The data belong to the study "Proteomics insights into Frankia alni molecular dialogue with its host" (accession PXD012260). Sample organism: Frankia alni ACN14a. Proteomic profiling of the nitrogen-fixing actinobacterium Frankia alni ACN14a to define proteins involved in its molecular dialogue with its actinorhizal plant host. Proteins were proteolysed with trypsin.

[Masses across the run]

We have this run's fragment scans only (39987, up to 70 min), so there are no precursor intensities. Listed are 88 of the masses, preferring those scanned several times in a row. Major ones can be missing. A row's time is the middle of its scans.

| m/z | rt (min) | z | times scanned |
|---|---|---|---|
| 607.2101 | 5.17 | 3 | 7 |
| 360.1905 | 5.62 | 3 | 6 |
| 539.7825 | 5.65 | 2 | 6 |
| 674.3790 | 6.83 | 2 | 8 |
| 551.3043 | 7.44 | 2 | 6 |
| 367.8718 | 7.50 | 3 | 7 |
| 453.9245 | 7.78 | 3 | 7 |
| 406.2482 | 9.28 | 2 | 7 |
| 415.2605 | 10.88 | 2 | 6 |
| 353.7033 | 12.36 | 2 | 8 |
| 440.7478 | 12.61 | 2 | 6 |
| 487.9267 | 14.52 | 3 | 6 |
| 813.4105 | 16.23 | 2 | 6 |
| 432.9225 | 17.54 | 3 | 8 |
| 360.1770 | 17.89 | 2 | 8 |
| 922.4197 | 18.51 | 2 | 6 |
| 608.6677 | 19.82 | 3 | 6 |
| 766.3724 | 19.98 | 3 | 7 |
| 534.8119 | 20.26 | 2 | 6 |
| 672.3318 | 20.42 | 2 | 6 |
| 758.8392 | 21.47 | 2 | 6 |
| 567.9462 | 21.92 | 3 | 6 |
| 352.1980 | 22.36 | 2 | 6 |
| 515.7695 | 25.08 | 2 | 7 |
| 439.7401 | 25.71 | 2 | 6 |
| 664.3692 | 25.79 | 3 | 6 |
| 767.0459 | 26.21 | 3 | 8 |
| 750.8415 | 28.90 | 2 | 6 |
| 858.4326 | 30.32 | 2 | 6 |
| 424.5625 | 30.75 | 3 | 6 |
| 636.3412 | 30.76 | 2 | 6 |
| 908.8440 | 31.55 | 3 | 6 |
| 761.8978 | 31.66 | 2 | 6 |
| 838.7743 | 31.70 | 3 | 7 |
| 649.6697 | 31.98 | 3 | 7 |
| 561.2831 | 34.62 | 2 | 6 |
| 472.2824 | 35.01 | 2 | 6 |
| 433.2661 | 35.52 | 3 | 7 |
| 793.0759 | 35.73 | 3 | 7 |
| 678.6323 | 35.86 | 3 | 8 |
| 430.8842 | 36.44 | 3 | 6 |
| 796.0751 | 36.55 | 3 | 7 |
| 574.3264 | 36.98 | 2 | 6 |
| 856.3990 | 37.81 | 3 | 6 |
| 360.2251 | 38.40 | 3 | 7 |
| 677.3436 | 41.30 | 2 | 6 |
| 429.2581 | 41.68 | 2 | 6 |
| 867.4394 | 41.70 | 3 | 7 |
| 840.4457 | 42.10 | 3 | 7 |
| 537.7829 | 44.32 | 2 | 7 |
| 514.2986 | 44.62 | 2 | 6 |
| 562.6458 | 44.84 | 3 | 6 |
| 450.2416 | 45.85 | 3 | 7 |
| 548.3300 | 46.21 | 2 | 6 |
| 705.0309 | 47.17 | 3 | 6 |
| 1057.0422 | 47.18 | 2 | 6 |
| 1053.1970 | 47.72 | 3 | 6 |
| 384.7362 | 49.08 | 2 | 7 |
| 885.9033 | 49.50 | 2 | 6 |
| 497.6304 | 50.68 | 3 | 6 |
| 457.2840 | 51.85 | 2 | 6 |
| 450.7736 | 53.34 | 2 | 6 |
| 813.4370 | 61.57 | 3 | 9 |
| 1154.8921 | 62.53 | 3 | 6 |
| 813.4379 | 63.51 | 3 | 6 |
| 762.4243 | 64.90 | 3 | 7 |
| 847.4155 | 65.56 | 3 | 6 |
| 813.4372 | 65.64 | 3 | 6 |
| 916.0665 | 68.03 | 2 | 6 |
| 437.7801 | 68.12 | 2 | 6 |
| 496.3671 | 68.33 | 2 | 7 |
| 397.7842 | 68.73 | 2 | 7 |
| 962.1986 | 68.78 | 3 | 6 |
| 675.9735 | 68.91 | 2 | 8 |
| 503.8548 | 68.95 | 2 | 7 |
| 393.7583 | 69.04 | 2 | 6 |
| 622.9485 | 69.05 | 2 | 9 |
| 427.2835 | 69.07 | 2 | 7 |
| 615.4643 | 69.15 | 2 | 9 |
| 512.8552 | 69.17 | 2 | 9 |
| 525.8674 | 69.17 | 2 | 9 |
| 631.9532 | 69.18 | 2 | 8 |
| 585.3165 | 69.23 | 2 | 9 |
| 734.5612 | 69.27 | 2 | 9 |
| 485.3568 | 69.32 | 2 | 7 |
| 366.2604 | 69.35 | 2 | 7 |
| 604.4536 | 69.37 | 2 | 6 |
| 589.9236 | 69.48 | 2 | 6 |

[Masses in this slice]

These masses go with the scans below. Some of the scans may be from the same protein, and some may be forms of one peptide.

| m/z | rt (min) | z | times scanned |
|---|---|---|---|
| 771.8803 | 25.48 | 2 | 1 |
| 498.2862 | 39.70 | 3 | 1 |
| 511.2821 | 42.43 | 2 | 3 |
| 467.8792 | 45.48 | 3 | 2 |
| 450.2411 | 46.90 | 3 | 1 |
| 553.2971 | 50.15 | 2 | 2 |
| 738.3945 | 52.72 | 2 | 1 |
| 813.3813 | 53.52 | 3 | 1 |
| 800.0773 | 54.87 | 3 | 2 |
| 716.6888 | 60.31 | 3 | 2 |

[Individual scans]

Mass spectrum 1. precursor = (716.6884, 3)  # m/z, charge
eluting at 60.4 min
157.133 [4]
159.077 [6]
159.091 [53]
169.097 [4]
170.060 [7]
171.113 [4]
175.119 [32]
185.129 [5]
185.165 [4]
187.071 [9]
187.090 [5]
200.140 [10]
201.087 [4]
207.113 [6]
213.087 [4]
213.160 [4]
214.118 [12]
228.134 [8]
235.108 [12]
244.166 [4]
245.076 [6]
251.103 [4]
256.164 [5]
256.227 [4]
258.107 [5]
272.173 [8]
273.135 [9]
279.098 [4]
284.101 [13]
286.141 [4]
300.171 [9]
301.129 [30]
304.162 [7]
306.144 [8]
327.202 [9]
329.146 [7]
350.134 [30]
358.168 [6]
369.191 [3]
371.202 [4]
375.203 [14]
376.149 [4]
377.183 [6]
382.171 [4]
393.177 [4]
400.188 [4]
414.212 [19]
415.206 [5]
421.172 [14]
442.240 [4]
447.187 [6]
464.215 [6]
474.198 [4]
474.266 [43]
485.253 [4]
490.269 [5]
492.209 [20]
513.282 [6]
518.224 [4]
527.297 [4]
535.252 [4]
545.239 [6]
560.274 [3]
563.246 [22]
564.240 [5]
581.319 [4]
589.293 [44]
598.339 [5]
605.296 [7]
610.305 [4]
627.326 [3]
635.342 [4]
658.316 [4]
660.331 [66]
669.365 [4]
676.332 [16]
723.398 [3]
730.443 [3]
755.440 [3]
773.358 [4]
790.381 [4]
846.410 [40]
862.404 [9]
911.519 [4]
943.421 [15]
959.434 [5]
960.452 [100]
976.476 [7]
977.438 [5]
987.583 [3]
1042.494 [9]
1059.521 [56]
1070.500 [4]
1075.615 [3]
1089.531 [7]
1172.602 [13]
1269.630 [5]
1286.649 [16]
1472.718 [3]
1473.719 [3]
Fragment matches:
- 175.119: y1 +R
- 304.162: y2 +E
- 474.266: y4 +VA
- 589.293: y5 +D
- 660.331: y6 +A
- 846.410: y7 +W
- 960.452: y8 +N
- 1059.521: y9 +V
- 1172.602: y10 +I
- 1286.649: y11 +N
- 1472.718: y12 +W
- 187.071: b2 +AD
- 350.134: b3 +Y
- 421.172: b4 +A
- 492.209: b5 +A
- 563.246: b6 +A
- 676.332: b7 +L
- 862.404: b8 +W
- 1089.531: b10 +NI
- 358.168: y3-NH3
- 943.421: y8-NH3
- 1042.494: y9-NH3
- 1269.630: y11-NH3
- 474.198: b5-H2O
- 545.239: b6-H2O
- 658.316: b7-H2O
- 959.434: b9-NH3
- 159.077: a2
- 393.177: a4
- 464.215: a5
- 535.252: a6
- 157.133: internal-AL-CO
- 171.113: internal-VA
- 185.129: internal-AL
- 185.165: internal-IV-CO
- 200.140: internal-NI-CO
- 201.087: internal-AE
- 207.113: internal-YA-CO
- 213.160: internal-IV
- 214.118: internal-VN
- 228.134: internal-NI
- 235.108: internal-YA
- 251.103: internal-DY-CO
- 256.164: internal-AAL
- 272.173: internal-LW-CO
- 273.135: internal-WN-CO
- 279.098: internal-DY
- 286.141: internal-ADV
- 300.171: internal-LW
- 301.129: internal-WN
- 306.144: internal-YAA
- 327.202: internal-NIV
- 377.183: internal-YAAA
- 414.212: internal-LWN
- 485.253: internal-ALWN
- 513.282: internal-WNIV
- 527.297: internal-LWNI
- 159.091: imm(W)
- 1473.719: y12+i
Proposed peptide: ADYAAALWNIVNWADVAER
Confidence: 0.99
Other possibilities: none

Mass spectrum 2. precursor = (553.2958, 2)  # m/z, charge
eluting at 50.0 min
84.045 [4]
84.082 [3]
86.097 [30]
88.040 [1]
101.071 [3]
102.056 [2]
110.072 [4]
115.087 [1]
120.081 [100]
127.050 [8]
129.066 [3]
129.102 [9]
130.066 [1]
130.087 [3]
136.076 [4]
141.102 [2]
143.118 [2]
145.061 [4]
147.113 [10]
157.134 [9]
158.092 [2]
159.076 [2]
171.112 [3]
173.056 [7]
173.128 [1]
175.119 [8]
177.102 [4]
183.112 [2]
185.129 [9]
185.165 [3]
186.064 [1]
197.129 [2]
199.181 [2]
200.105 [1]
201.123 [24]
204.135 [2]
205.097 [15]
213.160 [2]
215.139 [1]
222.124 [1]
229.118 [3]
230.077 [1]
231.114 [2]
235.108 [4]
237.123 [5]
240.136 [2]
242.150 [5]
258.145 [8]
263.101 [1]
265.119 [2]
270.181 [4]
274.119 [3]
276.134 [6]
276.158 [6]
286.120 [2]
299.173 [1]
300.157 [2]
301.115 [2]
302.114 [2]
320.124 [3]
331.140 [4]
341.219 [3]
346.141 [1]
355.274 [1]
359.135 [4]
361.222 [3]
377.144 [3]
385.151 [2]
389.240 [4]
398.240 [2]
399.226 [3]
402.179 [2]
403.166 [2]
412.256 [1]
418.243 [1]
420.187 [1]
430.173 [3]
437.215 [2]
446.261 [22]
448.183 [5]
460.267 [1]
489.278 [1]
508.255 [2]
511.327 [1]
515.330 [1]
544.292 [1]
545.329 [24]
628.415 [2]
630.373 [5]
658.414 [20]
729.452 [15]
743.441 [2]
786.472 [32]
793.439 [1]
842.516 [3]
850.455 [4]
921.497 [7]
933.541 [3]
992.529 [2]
Fragment matches:
- 147.113: y1 +K
- 276.158: y2 +E
- 389.240: y3 +L
- 446.261: y4 +G
- 545.329: y5 +V
- 658.414: y6 +I
- 729.452: y7 +A
- 786.472: y8 +G
- 933.541: y9 +F
- 173.056: b2 +GD
- 320.124: b3 +F
- 377.144: b4 +G
- 448.183: b5 +A
- 129.102: y1-H2O
- 130.087: y1-NH3
- 258.145: y2-H2O
- 302.114: b3-H2O
- 359.135: b4-H2O
- 430.173: b5-H2O
- 145.061: a2
- 420.187: a5
- 544.292: prec-H2O^2
- 101.071: internal-GA-CO
- 129.066: internal-GA
- 143.118: internal-GL-CO
- 171.112: internal-GL
- 177.102: internal-FG-CO
- 185.165: internal-IV-CO
- 205.097: internal-FG
- 213.160: internal-IV
- 235.108: internal-DF-CO
- 242.150: internal-GAI
- 263.101: internal-DF
- 270.181: internal-IVG
- 276.134: internal-FGA
- 300.157: internal-GLE
- 341.219: internal-GAIV
- 399.226: internal-VGLE
- 84.045: imm(E-H2O)
- 84.082: imm(K-NH3)
- 86.097: imm(L/I)
- 88.040: imm(D)
- 102.056: imm(E)
- 120.081: imm(F)
Proposed peptide: GDFGAIVGLEK
Confidence: 0.99
Other possibilities: none
Looks chimeric with: LAAGYGLWVR [z=2] - y1 175.119, b2 185.129, y3 460.267, y5 630.373, y6 793.439, y7 850.455, y8 921.497, y9 992.529

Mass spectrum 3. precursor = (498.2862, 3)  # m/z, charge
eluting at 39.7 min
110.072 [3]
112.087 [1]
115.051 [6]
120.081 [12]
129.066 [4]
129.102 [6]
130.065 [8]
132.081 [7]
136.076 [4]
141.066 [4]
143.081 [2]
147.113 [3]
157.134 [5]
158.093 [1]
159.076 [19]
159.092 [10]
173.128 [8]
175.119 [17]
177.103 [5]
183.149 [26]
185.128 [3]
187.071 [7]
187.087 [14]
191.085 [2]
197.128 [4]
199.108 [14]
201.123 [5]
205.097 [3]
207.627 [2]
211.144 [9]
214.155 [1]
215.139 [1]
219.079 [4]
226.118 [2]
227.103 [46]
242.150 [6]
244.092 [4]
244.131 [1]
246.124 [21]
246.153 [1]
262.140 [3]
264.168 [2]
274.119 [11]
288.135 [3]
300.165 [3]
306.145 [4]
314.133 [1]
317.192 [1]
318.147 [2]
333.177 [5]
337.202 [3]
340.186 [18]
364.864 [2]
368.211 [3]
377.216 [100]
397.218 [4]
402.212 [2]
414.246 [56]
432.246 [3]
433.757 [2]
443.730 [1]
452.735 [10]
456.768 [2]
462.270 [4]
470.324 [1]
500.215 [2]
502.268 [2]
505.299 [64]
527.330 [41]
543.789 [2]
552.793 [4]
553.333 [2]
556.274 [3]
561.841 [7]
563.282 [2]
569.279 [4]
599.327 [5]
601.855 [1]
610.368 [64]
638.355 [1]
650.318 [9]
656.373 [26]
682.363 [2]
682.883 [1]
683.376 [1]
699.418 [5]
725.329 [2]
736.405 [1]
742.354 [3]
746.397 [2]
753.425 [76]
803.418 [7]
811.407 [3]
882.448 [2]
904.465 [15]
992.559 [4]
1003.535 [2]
Fragment matches:
- 175.119: y1 +R
- 699.418: y6
- 456.768: y8^2 +GR
- 505.299: y9^2 +P
- 561.841: y10^2 +L
- 610.368: y11^2 +P
- 274.119: b2 +SW
- 158.093: y1-NH3
- 992.559: y9-NH3
- 553.333: y10-NH3^2
- 601.855: y11-NH3^2
- 246.124: a2
- 112.087: imm(R-NH3)
- 159.092: imm(W)
Proposed peptide: SWPLPGRPQVTVR
Confidence: 0.99
Other possibilities: none
Looks chimeric with: DAGFTVTGFHSTVR [z=3] - b2 187.071, b3 244.092, y4 462.270, y5 599.327, y6 746.397, y7 803.418, y8 904.465, y9 1003.535

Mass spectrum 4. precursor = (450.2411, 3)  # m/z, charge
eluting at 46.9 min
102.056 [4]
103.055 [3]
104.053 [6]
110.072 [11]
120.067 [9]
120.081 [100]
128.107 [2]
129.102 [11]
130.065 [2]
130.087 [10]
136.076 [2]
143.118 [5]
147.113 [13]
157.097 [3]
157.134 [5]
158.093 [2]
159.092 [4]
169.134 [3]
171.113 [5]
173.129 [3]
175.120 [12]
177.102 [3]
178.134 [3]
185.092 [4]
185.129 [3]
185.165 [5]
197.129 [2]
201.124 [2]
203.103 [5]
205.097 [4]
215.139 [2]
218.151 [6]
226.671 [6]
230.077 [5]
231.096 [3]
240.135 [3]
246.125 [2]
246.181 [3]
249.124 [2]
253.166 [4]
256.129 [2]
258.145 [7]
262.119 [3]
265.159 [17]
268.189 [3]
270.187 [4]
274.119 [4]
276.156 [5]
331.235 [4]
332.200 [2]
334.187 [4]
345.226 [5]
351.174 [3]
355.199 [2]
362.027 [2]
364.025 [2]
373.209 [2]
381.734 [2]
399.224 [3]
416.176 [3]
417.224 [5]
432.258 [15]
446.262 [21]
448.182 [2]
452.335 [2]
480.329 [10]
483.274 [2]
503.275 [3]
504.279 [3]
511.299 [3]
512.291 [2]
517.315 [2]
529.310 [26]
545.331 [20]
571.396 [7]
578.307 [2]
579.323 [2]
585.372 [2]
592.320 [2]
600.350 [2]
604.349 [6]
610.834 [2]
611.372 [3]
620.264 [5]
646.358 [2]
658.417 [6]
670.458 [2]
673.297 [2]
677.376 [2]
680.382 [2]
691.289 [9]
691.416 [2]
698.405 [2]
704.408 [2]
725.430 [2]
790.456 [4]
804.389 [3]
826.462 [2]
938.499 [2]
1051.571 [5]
Against scan 2, this peptide measures about 243.12 Da heavier. Shared peaks include that scan's y1, y2, y4, y5 and y6. Shifted by that mass: that scan's b2 to 416.176 (b4 here), b4 to 620.264 (b6 here).
Fragment matches:
- 147.113: y1 +K
- 276.156: y2 +E
- 446.262: y4 +GL
- 545.331: y5 +V
- 658.417: y6 +I
- 416.176: b4
- 620.264: b6 +FG
- 804.389: b8 +AI
- 129.102: y1-H2O
- 130.087: y1-NH3
- 258.145: y2-H2O
- 673.297: b7-H2O
- 399.224: internal-VGLE
- 102.056: imm(E)
- 120.081: imm(F)
Proposed peptide: DKGDFGAIVGLEK
Confidence: 0.99
Other possibilities: none

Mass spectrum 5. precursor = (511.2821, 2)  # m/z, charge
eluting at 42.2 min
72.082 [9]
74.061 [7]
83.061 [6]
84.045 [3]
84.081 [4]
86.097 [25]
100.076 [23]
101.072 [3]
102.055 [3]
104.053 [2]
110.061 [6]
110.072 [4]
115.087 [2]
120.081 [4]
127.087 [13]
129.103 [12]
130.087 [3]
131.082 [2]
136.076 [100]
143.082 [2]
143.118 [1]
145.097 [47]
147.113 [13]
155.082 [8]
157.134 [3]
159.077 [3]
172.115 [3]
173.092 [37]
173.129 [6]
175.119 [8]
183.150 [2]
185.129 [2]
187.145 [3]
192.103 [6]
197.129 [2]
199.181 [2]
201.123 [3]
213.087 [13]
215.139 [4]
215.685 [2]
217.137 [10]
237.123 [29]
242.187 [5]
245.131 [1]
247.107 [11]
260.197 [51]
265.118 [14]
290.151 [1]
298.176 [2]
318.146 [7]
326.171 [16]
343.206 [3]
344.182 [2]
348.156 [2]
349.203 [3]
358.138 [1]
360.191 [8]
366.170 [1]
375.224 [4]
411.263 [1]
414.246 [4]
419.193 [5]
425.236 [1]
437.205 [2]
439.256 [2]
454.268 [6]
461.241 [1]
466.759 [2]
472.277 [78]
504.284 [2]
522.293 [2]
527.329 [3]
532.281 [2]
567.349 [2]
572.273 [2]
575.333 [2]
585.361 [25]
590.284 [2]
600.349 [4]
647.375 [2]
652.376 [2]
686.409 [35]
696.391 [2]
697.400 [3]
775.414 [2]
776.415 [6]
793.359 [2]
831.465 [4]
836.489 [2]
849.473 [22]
Fragment matches:
- 147.113: y1 +K
- 260.197: y2 +L
- 375.224: y3 +D
- 472.277: y4 +P
- 585.361: y5 +L
- 686.409: y6 +T
- 849.473: y7 +Y
- 425.236: y7^2
- 173.092: b2 +AT
- 437.205: b4 +YT
- 129.103: y1-H2O
- 130.087: y1-NH3
- 242.187: y2-H2O
- 454.268: y4-H2O
- 567.349: y5-H2O
- 831.465: y7-H2O
- 466.759: y8-H2O^2
- 155.082: b2-H2O
- 318.146: b3-H2O
- 419.193: b4-H2O
- 532.281: b5-H2O
- 145.097: a2
- 187.145: internal-TL-CO
- 197.129: internal-TL-H2O
- 213.087: internal-PD
- 215.139: internal-TL
- 237.123: internal-TY-CO
- 247.107: internal-TY-H2O
- 265.118: internal-TY
- 326.171: internal-LPD
- 439.256: internal-LPDL
- 74.061: imm(T)
- 84.081: imm(K-NH3)
- 86.097: imm(L/I)
- 136.076: imm(Y)
Proposed peptide: ATYTLPDLK
Confidence: 0.99
Other possibilities: none

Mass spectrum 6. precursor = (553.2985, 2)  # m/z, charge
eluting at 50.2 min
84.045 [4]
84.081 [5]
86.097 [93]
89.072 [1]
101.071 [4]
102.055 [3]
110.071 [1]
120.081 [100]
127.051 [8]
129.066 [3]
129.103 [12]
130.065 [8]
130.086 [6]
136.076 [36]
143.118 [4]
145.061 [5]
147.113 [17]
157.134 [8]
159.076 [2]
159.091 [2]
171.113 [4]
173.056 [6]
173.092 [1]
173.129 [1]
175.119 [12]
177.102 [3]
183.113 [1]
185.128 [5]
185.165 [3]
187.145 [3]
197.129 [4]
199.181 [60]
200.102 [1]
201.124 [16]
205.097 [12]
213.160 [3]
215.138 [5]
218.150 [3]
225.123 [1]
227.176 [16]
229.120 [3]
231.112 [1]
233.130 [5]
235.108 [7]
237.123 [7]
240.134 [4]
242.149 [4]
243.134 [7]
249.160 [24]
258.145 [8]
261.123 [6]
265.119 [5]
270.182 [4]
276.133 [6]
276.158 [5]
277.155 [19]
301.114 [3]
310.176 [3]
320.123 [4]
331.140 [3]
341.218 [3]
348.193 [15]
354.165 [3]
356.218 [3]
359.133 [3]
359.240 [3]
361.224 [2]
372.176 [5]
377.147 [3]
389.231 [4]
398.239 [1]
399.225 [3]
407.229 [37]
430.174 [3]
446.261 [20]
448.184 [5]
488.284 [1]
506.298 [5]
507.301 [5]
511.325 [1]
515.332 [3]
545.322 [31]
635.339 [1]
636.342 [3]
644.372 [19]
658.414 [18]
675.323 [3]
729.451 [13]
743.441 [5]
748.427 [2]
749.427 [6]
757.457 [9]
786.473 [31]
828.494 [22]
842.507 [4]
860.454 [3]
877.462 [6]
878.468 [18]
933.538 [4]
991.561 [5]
Same precursor as scan 2 and at about the same time. The peaks in common include that scan's b5, y1, y2, y4, y6, y7, y8 and y9.
Fragment matches:
- 147.113: y1 +K
- 276.158: y2 +E
- 446.261: y4 +GL
- 658.414: y6 +IV
- 729.451: y7 +A
- 786.473: y8 +G
- 933.538: y9 +F
- 173.056: b2 +GD
- 320.123: b3 +F
- 377.147: b4 +G
- 448.184: b5 +A
- 129.103: y1-H2O
- 130.086: y1-NH3
- 258.145: y2-H2O
- 359.133: b4-H2O
- 430.174: b5-H2O
- 145.061: a2
- 242.149: internal-GAI
- 270.182: internal-IVG
- 276.133: internal-FGA
- 341.218: internal-GAIV
- 399.225: internal-VGLE
- 84.045: imm(E-H2O)
- 84.081: imm(K-NH3)
- 86.097: imm(L/I)
- 102.055: imm(E)
- 120.081: imm(F)
Proposed peptide: GDFGAIVGLEK
Confidence: 0.99
Other possibilities: none
Looks chimeric with: LIELEVPYK [z=2] - b2 227.176, y2 310.176, b3 356.218, y3 407.229, y4 506.298, y5 635.339, y6 748.427, y7 877.462

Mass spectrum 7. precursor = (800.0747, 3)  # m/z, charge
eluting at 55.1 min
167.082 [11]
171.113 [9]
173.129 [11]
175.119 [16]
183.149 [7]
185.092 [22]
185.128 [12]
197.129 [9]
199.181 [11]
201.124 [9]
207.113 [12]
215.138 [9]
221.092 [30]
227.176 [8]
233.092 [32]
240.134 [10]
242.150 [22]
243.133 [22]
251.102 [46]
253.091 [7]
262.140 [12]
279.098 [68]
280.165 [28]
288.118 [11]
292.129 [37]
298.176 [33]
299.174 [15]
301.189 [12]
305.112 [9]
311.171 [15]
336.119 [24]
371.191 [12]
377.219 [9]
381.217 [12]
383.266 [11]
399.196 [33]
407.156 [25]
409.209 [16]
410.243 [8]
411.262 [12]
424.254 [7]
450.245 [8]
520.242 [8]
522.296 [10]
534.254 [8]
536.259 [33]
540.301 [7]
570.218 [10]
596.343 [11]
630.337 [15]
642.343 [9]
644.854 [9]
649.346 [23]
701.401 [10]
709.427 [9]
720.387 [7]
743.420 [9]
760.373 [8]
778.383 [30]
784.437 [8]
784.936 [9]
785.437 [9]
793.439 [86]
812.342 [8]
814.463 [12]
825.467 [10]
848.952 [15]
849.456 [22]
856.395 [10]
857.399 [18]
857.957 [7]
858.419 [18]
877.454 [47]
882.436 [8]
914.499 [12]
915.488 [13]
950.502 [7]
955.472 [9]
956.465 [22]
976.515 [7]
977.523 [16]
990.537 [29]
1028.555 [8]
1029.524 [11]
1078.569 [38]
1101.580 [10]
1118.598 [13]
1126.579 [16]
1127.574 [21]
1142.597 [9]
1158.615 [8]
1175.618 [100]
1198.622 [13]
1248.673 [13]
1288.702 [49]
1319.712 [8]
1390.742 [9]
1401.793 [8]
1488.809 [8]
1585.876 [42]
Fragment matches:
- 262.140: y2 +DK
- 399.196: y3 +H
- 536.259: y4 +H
- 649.346: y5 +L
- 778.383: y6 +E
- 877.454: y7 +V
- 990.537: y8 +I
- 1118.598: y9 +Q
- 1175.618: y10 +G
- 1288.702: y11 +I
- 644.854: y11^2
- 1401.793: y12 +I
- 701.401: y12^2
- 1488.809: y13 +S
- 1585.876: y14 +P
- 793.439: y14^2
- 857.957: y15^2 +E
- 914.499: y16^2 +L
- 279.098: b2 +YD
- 570.218: b5 +YGA
- 812.342: b7 +LE
- 760.373: y6-H2O
- 1101.580: y9-NH3
- 784.437: y14-H2O^2
- 784.936: y14-NH3^2
- 848.952: y15-H2O^2
- 849.456: y15-NH3^2
- 251.102: a2
- 167.082: internal-PS-H2O
- 171.113: internal-IG
- 173.129: internal-SI-CO
- 185.092: internal-PS
- 185.128: internal-AL
- 199.181: internal-II-CO
- 201.124: internal-SI
- 215.138: internal-LE-CO
- 221.092: internal-YG
- 227.176: internal-II
- 242.150: internal-QI
- 243.133: internal-LE
- 280.165: internal-PSI-H2O
- 292.129: internal-YGA
- 298.176: internal-PSI
- 299.174: internal-IGQ
- 336.119: internal-DYG
- 371.191: internal-GALE
- 407.156: internal-DYGA
- 411.262: internal-PSII
- 596.343: internal-PSIIGQ
- 785.437: y14-NH3^2+i
Proposed peptide: YDYGALEPSIIGQIVELHHDK selected as M+1
Confidence: 0.99
Other possibilities: none

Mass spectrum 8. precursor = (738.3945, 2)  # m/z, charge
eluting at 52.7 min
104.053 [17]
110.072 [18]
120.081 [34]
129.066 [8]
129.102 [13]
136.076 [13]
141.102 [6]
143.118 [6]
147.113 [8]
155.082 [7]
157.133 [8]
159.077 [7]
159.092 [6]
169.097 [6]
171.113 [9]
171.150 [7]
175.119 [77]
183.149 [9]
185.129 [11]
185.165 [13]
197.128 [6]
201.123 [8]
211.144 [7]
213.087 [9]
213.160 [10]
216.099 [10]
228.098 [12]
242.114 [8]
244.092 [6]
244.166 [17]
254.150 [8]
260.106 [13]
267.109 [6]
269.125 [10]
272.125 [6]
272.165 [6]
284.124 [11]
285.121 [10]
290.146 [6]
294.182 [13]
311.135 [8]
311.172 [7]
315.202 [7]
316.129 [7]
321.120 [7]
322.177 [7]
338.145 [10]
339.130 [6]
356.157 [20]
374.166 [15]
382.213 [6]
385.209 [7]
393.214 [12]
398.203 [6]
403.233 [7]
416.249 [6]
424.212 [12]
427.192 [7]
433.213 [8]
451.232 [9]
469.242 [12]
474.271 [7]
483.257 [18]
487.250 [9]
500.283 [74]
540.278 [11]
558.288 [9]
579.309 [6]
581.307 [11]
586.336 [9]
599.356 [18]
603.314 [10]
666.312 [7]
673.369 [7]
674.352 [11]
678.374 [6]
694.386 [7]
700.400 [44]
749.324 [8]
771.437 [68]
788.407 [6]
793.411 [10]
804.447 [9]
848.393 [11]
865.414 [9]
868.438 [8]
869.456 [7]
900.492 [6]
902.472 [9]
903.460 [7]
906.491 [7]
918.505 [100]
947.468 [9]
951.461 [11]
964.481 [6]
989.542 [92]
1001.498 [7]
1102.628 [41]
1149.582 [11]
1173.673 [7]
Fragment matches:
- 175.119: y1 +R
- 290.146: y2 +D
- 403.233: y3 +I
- 500.283: y4 +P
- 599.356: y5 +V
- 700.400: y6 +T
- 771.437: y7 +A
- 918.505: y8 +F
- 989.542: y9 +A
- 1102.628: y10 +L
- 1173.673: y11 +A
- 129.066: b2 +GA
- 216.099: b3 +S
- 374.166: b5 +SA
- 487.250: b6 +L
- 558.288: b7 +A
- 483.257: y4-NH3
- 900.492: y8-H2O
- 285.121: b4-H2O
- 356.157: b5-H2O
- 469.242: b6-H2O
- 540.278: b7-H2O
- 157.133: internal-AL-CO
- 159.077: internal-AS
- 183.149: internal-PI-CO
- 185.129: internal-AL
- 197.128: internal-VP
- 201.123: internal-TV
- 211.144: internal-PI
- 120.081: imm(F)
Proposed peptide: GASSALAFATVPIDR
Confidence: 0.99
Other possibilities: none

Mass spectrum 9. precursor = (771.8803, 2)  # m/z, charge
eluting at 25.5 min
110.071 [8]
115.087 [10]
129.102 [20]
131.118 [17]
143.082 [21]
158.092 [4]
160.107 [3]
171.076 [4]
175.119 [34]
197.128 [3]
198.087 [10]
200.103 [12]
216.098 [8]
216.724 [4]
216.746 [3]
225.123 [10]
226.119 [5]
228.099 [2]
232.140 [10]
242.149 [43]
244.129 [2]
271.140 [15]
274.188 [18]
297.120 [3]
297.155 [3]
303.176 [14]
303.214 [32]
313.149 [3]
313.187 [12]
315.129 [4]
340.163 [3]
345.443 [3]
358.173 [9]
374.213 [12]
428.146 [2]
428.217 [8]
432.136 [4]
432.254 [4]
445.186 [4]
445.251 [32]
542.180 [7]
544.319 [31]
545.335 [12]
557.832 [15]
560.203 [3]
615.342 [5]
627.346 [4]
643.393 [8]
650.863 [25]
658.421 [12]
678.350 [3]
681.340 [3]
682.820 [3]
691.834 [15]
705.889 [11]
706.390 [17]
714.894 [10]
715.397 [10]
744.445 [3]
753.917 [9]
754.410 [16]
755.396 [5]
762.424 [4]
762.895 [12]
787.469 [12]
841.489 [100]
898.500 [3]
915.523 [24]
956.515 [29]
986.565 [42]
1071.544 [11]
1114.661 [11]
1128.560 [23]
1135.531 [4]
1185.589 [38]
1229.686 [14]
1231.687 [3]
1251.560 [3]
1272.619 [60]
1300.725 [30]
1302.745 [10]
Fragment matches:
- 175.119: y1 +R
- 232.140: y2 +G
- 303.176: y3 +A
- 374.213: y4 +A
- 445.251: y5 +A
- 544.319: y6 +V
- 643.393: y7 +V
- 744.445: y8 +T
- 841.489: y9 +P
- 956.515: y10 +D
- 1071.544: y11 +D
- 1128.560: y12 +G
- 1185.589: y13 +G
- 1272.619: y14 +S
- 143.082: b2 +AA
- 271.140: b3 +Q
- 358.173: b4 +S
- 158.092: y1-NH3
- 691.834: y15-H2O^2
- 340.163: b4-H2O
- 115.087: a2
- 198.087: internal-QS-H2O
- 200.103: internal-AQ
- 216.098: internal-QS
Proposed peptide: AAQSGGDDPTVVAAAGR
Confidence: 0.99
Other possibilities: none
Looks chimeric with: IQADKAQEILEKR [z=2] - b2 242.149, y2 303.214, b3 313.187, b4 428.217, y3 432.254, b6 627.346, y5 658.421, y6 787.469, y7 915.523, y8 986.565, y9 1114.661, y10 1229.686, y11 1300.725

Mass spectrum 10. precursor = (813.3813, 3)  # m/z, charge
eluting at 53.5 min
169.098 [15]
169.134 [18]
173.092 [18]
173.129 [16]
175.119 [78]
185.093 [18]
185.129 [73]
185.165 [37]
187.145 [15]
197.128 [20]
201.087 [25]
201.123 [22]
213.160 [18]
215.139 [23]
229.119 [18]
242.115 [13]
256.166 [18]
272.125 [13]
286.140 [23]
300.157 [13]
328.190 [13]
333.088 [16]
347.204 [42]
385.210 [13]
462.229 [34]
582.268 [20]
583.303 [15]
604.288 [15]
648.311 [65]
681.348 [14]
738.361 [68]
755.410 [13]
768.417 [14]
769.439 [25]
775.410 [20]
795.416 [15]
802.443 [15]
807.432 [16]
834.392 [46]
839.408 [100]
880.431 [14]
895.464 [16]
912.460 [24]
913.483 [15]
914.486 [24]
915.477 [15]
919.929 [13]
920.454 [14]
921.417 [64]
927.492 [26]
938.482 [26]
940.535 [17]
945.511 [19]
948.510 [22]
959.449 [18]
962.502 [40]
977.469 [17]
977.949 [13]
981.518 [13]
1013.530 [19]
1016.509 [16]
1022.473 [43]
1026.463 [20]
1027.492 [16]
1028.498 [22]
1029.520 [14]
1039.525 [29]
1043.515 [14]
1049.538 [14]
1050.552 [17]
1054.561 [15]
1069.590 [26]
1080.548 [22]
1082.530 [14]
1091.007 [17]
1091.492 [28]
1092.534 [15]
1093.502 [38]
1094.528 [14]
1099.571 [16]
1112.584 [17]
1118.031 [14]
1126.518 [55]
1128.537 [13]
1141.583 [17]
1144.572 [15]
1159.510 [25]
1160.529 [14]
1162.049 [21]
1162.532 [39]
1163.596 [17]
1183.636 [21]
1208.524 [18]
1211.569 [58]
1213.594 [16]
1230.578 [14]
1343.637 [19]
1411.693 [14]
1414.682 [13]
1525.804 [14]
Fragment matches:
- 175.119: y1 +R
- 347.204: y3 +AT
- 462.229: y4 +D
- 648.311: y5 +W
- 834.392: y6 +W
- 921.417: y7 +S
- 1022.473: y8 +T
- 1093.502: y9 +A
- 1208.524: y10 +D
- 1026.463: y17^2
- 1091.007: y18^2 +E
- 1126.518: y19^2 +A
- 185.129: b2 +LA
- 256.166: b3 +A
- 385.210: b4 +E
- 755.410: b7 +VDR
- 1099.571: b10 +LC[+57.0215]A
- 1343.637: b12 +ED
- 1414.682: b13 +A
- 1082.530: b10-NH3
- 1211.569: b11-NH3
- 272.125: internal-AAE
- 300.157: internal-AEV
Proposed peptide: LAAEVDRLC[+57.0215]AEDATSWWDATR selected as M+2
Confidence: 0.99
Other possibilities: none

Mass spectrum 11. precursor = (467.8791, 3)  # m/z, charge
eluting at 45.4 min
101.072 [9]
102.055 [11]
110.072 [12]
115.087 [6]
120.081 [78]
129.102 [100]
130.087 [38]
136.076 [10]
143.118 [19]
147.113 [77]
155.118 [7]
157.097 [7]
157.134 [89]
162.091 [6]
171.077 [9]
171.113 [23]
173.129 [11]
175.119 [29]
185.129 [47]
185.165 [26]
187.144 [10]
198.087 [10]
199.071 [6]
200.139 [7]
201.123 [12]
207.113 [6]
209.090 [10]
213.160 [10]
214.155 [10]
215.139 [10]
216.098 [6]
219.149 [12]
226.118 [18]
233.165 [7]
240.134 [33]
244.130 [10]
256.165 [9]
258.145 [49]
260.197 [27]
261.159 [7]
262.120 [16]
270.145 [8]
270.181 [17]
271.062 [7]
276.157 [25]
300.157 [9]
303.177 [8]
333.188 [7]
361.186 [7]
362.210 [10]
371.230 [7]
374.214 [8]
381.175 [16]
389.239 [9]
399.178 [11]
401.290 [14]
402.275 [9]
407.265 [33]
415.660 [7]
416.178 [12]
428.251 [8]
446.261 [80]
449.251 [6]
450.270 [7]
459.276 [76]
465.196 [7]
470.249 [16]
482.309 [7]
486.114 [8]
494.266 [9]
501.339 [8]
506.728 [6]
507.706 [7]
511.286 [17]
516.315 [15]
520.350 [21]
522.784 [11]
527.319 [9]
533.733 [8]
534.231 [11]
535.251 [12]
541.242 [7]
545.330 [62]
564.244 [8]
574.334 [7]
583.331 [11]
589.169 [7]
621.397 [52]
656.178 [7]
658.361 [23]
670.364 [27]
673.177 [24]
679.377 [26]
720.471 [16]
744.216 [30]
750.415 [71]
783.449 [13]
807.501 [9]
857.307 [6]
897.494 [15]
Relative to scan 4, the neutral mass is about 52.91 Da heavier. Shared peaks include scan 4's y1, y2, y4 and y5. Shifted by that mass: that scan's b6 to 673.177, b8 to 857.307.
Fragment matches:
- 147.113: y1 +K
- 276.157: y2 +E
- 389.239: y3 +L
- 446.261: y4 +G
- 545.330: y5 +V
- 244.130: b2 +DK
- 673.177: b6
- 744.216: b7 +A
- 857.307: b8 +I
- 129.102: y1-H2O
- 130.087: y1-NH3
- 258.145: y2-H2O
- 371.230: y3-H2O
- 428.251: y4-H2O
- 527.319: y5-H2O
- 226.118: b2-H2O
- 270.181: internal-IVG
- 300.157: internal-GLE
- 102.055: imm(E)
- 120.081: imm(F)
Proposed peptide: DKGDFGAIVGLEK, carrying an iron(III) ion in place of three protons (+52.911 Da) at an undetermined site
Confidence: 0.90
Other possibilities: none

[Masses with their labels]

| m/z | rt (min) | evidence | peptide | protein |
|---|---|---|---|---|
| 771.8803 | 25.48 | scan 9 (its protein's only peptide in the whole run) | AAQSGGDDPTVVAAAGR | Antifreeze glycopeptide AFGP polyprotein (Q0RNE8) (rests on one peptide) |
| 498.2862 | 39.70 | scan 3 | SWPLPGRPQVTVR | Acyltransferase (Q0RJB3) |
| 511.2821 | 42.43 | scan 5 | ATYTLPDLK | sodF |
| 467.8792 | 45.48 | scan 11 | DKGDFGAIVGLEK, carrying an iron(III) ion in place of three protons (+52.911 Da) at an undetermined site | sodF |
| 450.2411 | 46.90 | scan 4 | DKGDFGAIVGLEK | sodF |
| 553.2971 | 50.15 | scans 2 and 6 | GDFGAIVGLEK | sodF |
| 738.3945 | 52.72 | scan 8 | GASSALAFATVPIDR | Acyltransferase (Q0RJB3) |
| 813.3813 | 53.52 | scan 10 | LAAEVDRLC[+57.0215]AEDATSWWDATR selected as M+2 | Acyltransferase (Q0RJB3) |
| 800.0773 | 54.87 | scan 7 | YDYGALEPSIIGQIVELHHDK selected as M+1 | sodF |
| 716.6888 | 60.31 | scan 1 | ADYAAALWNIVNWADVAER | sodF |

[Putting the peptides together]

- Scans 1, 2, 4, 5, 6, 7 and 11: 5 peptides of Superoxide dismutase (sodF, Q0RHP6). These scans cover residues 17-46, 67-79 and 190-208 of its 218 residues.
- Scans 3, 8 and 10: 3 peptides of Acyltransferase (FRAAL3756, Q0RJB3). These scans cover residues 70-84, 152-164 and 184-204 of its 361 residues.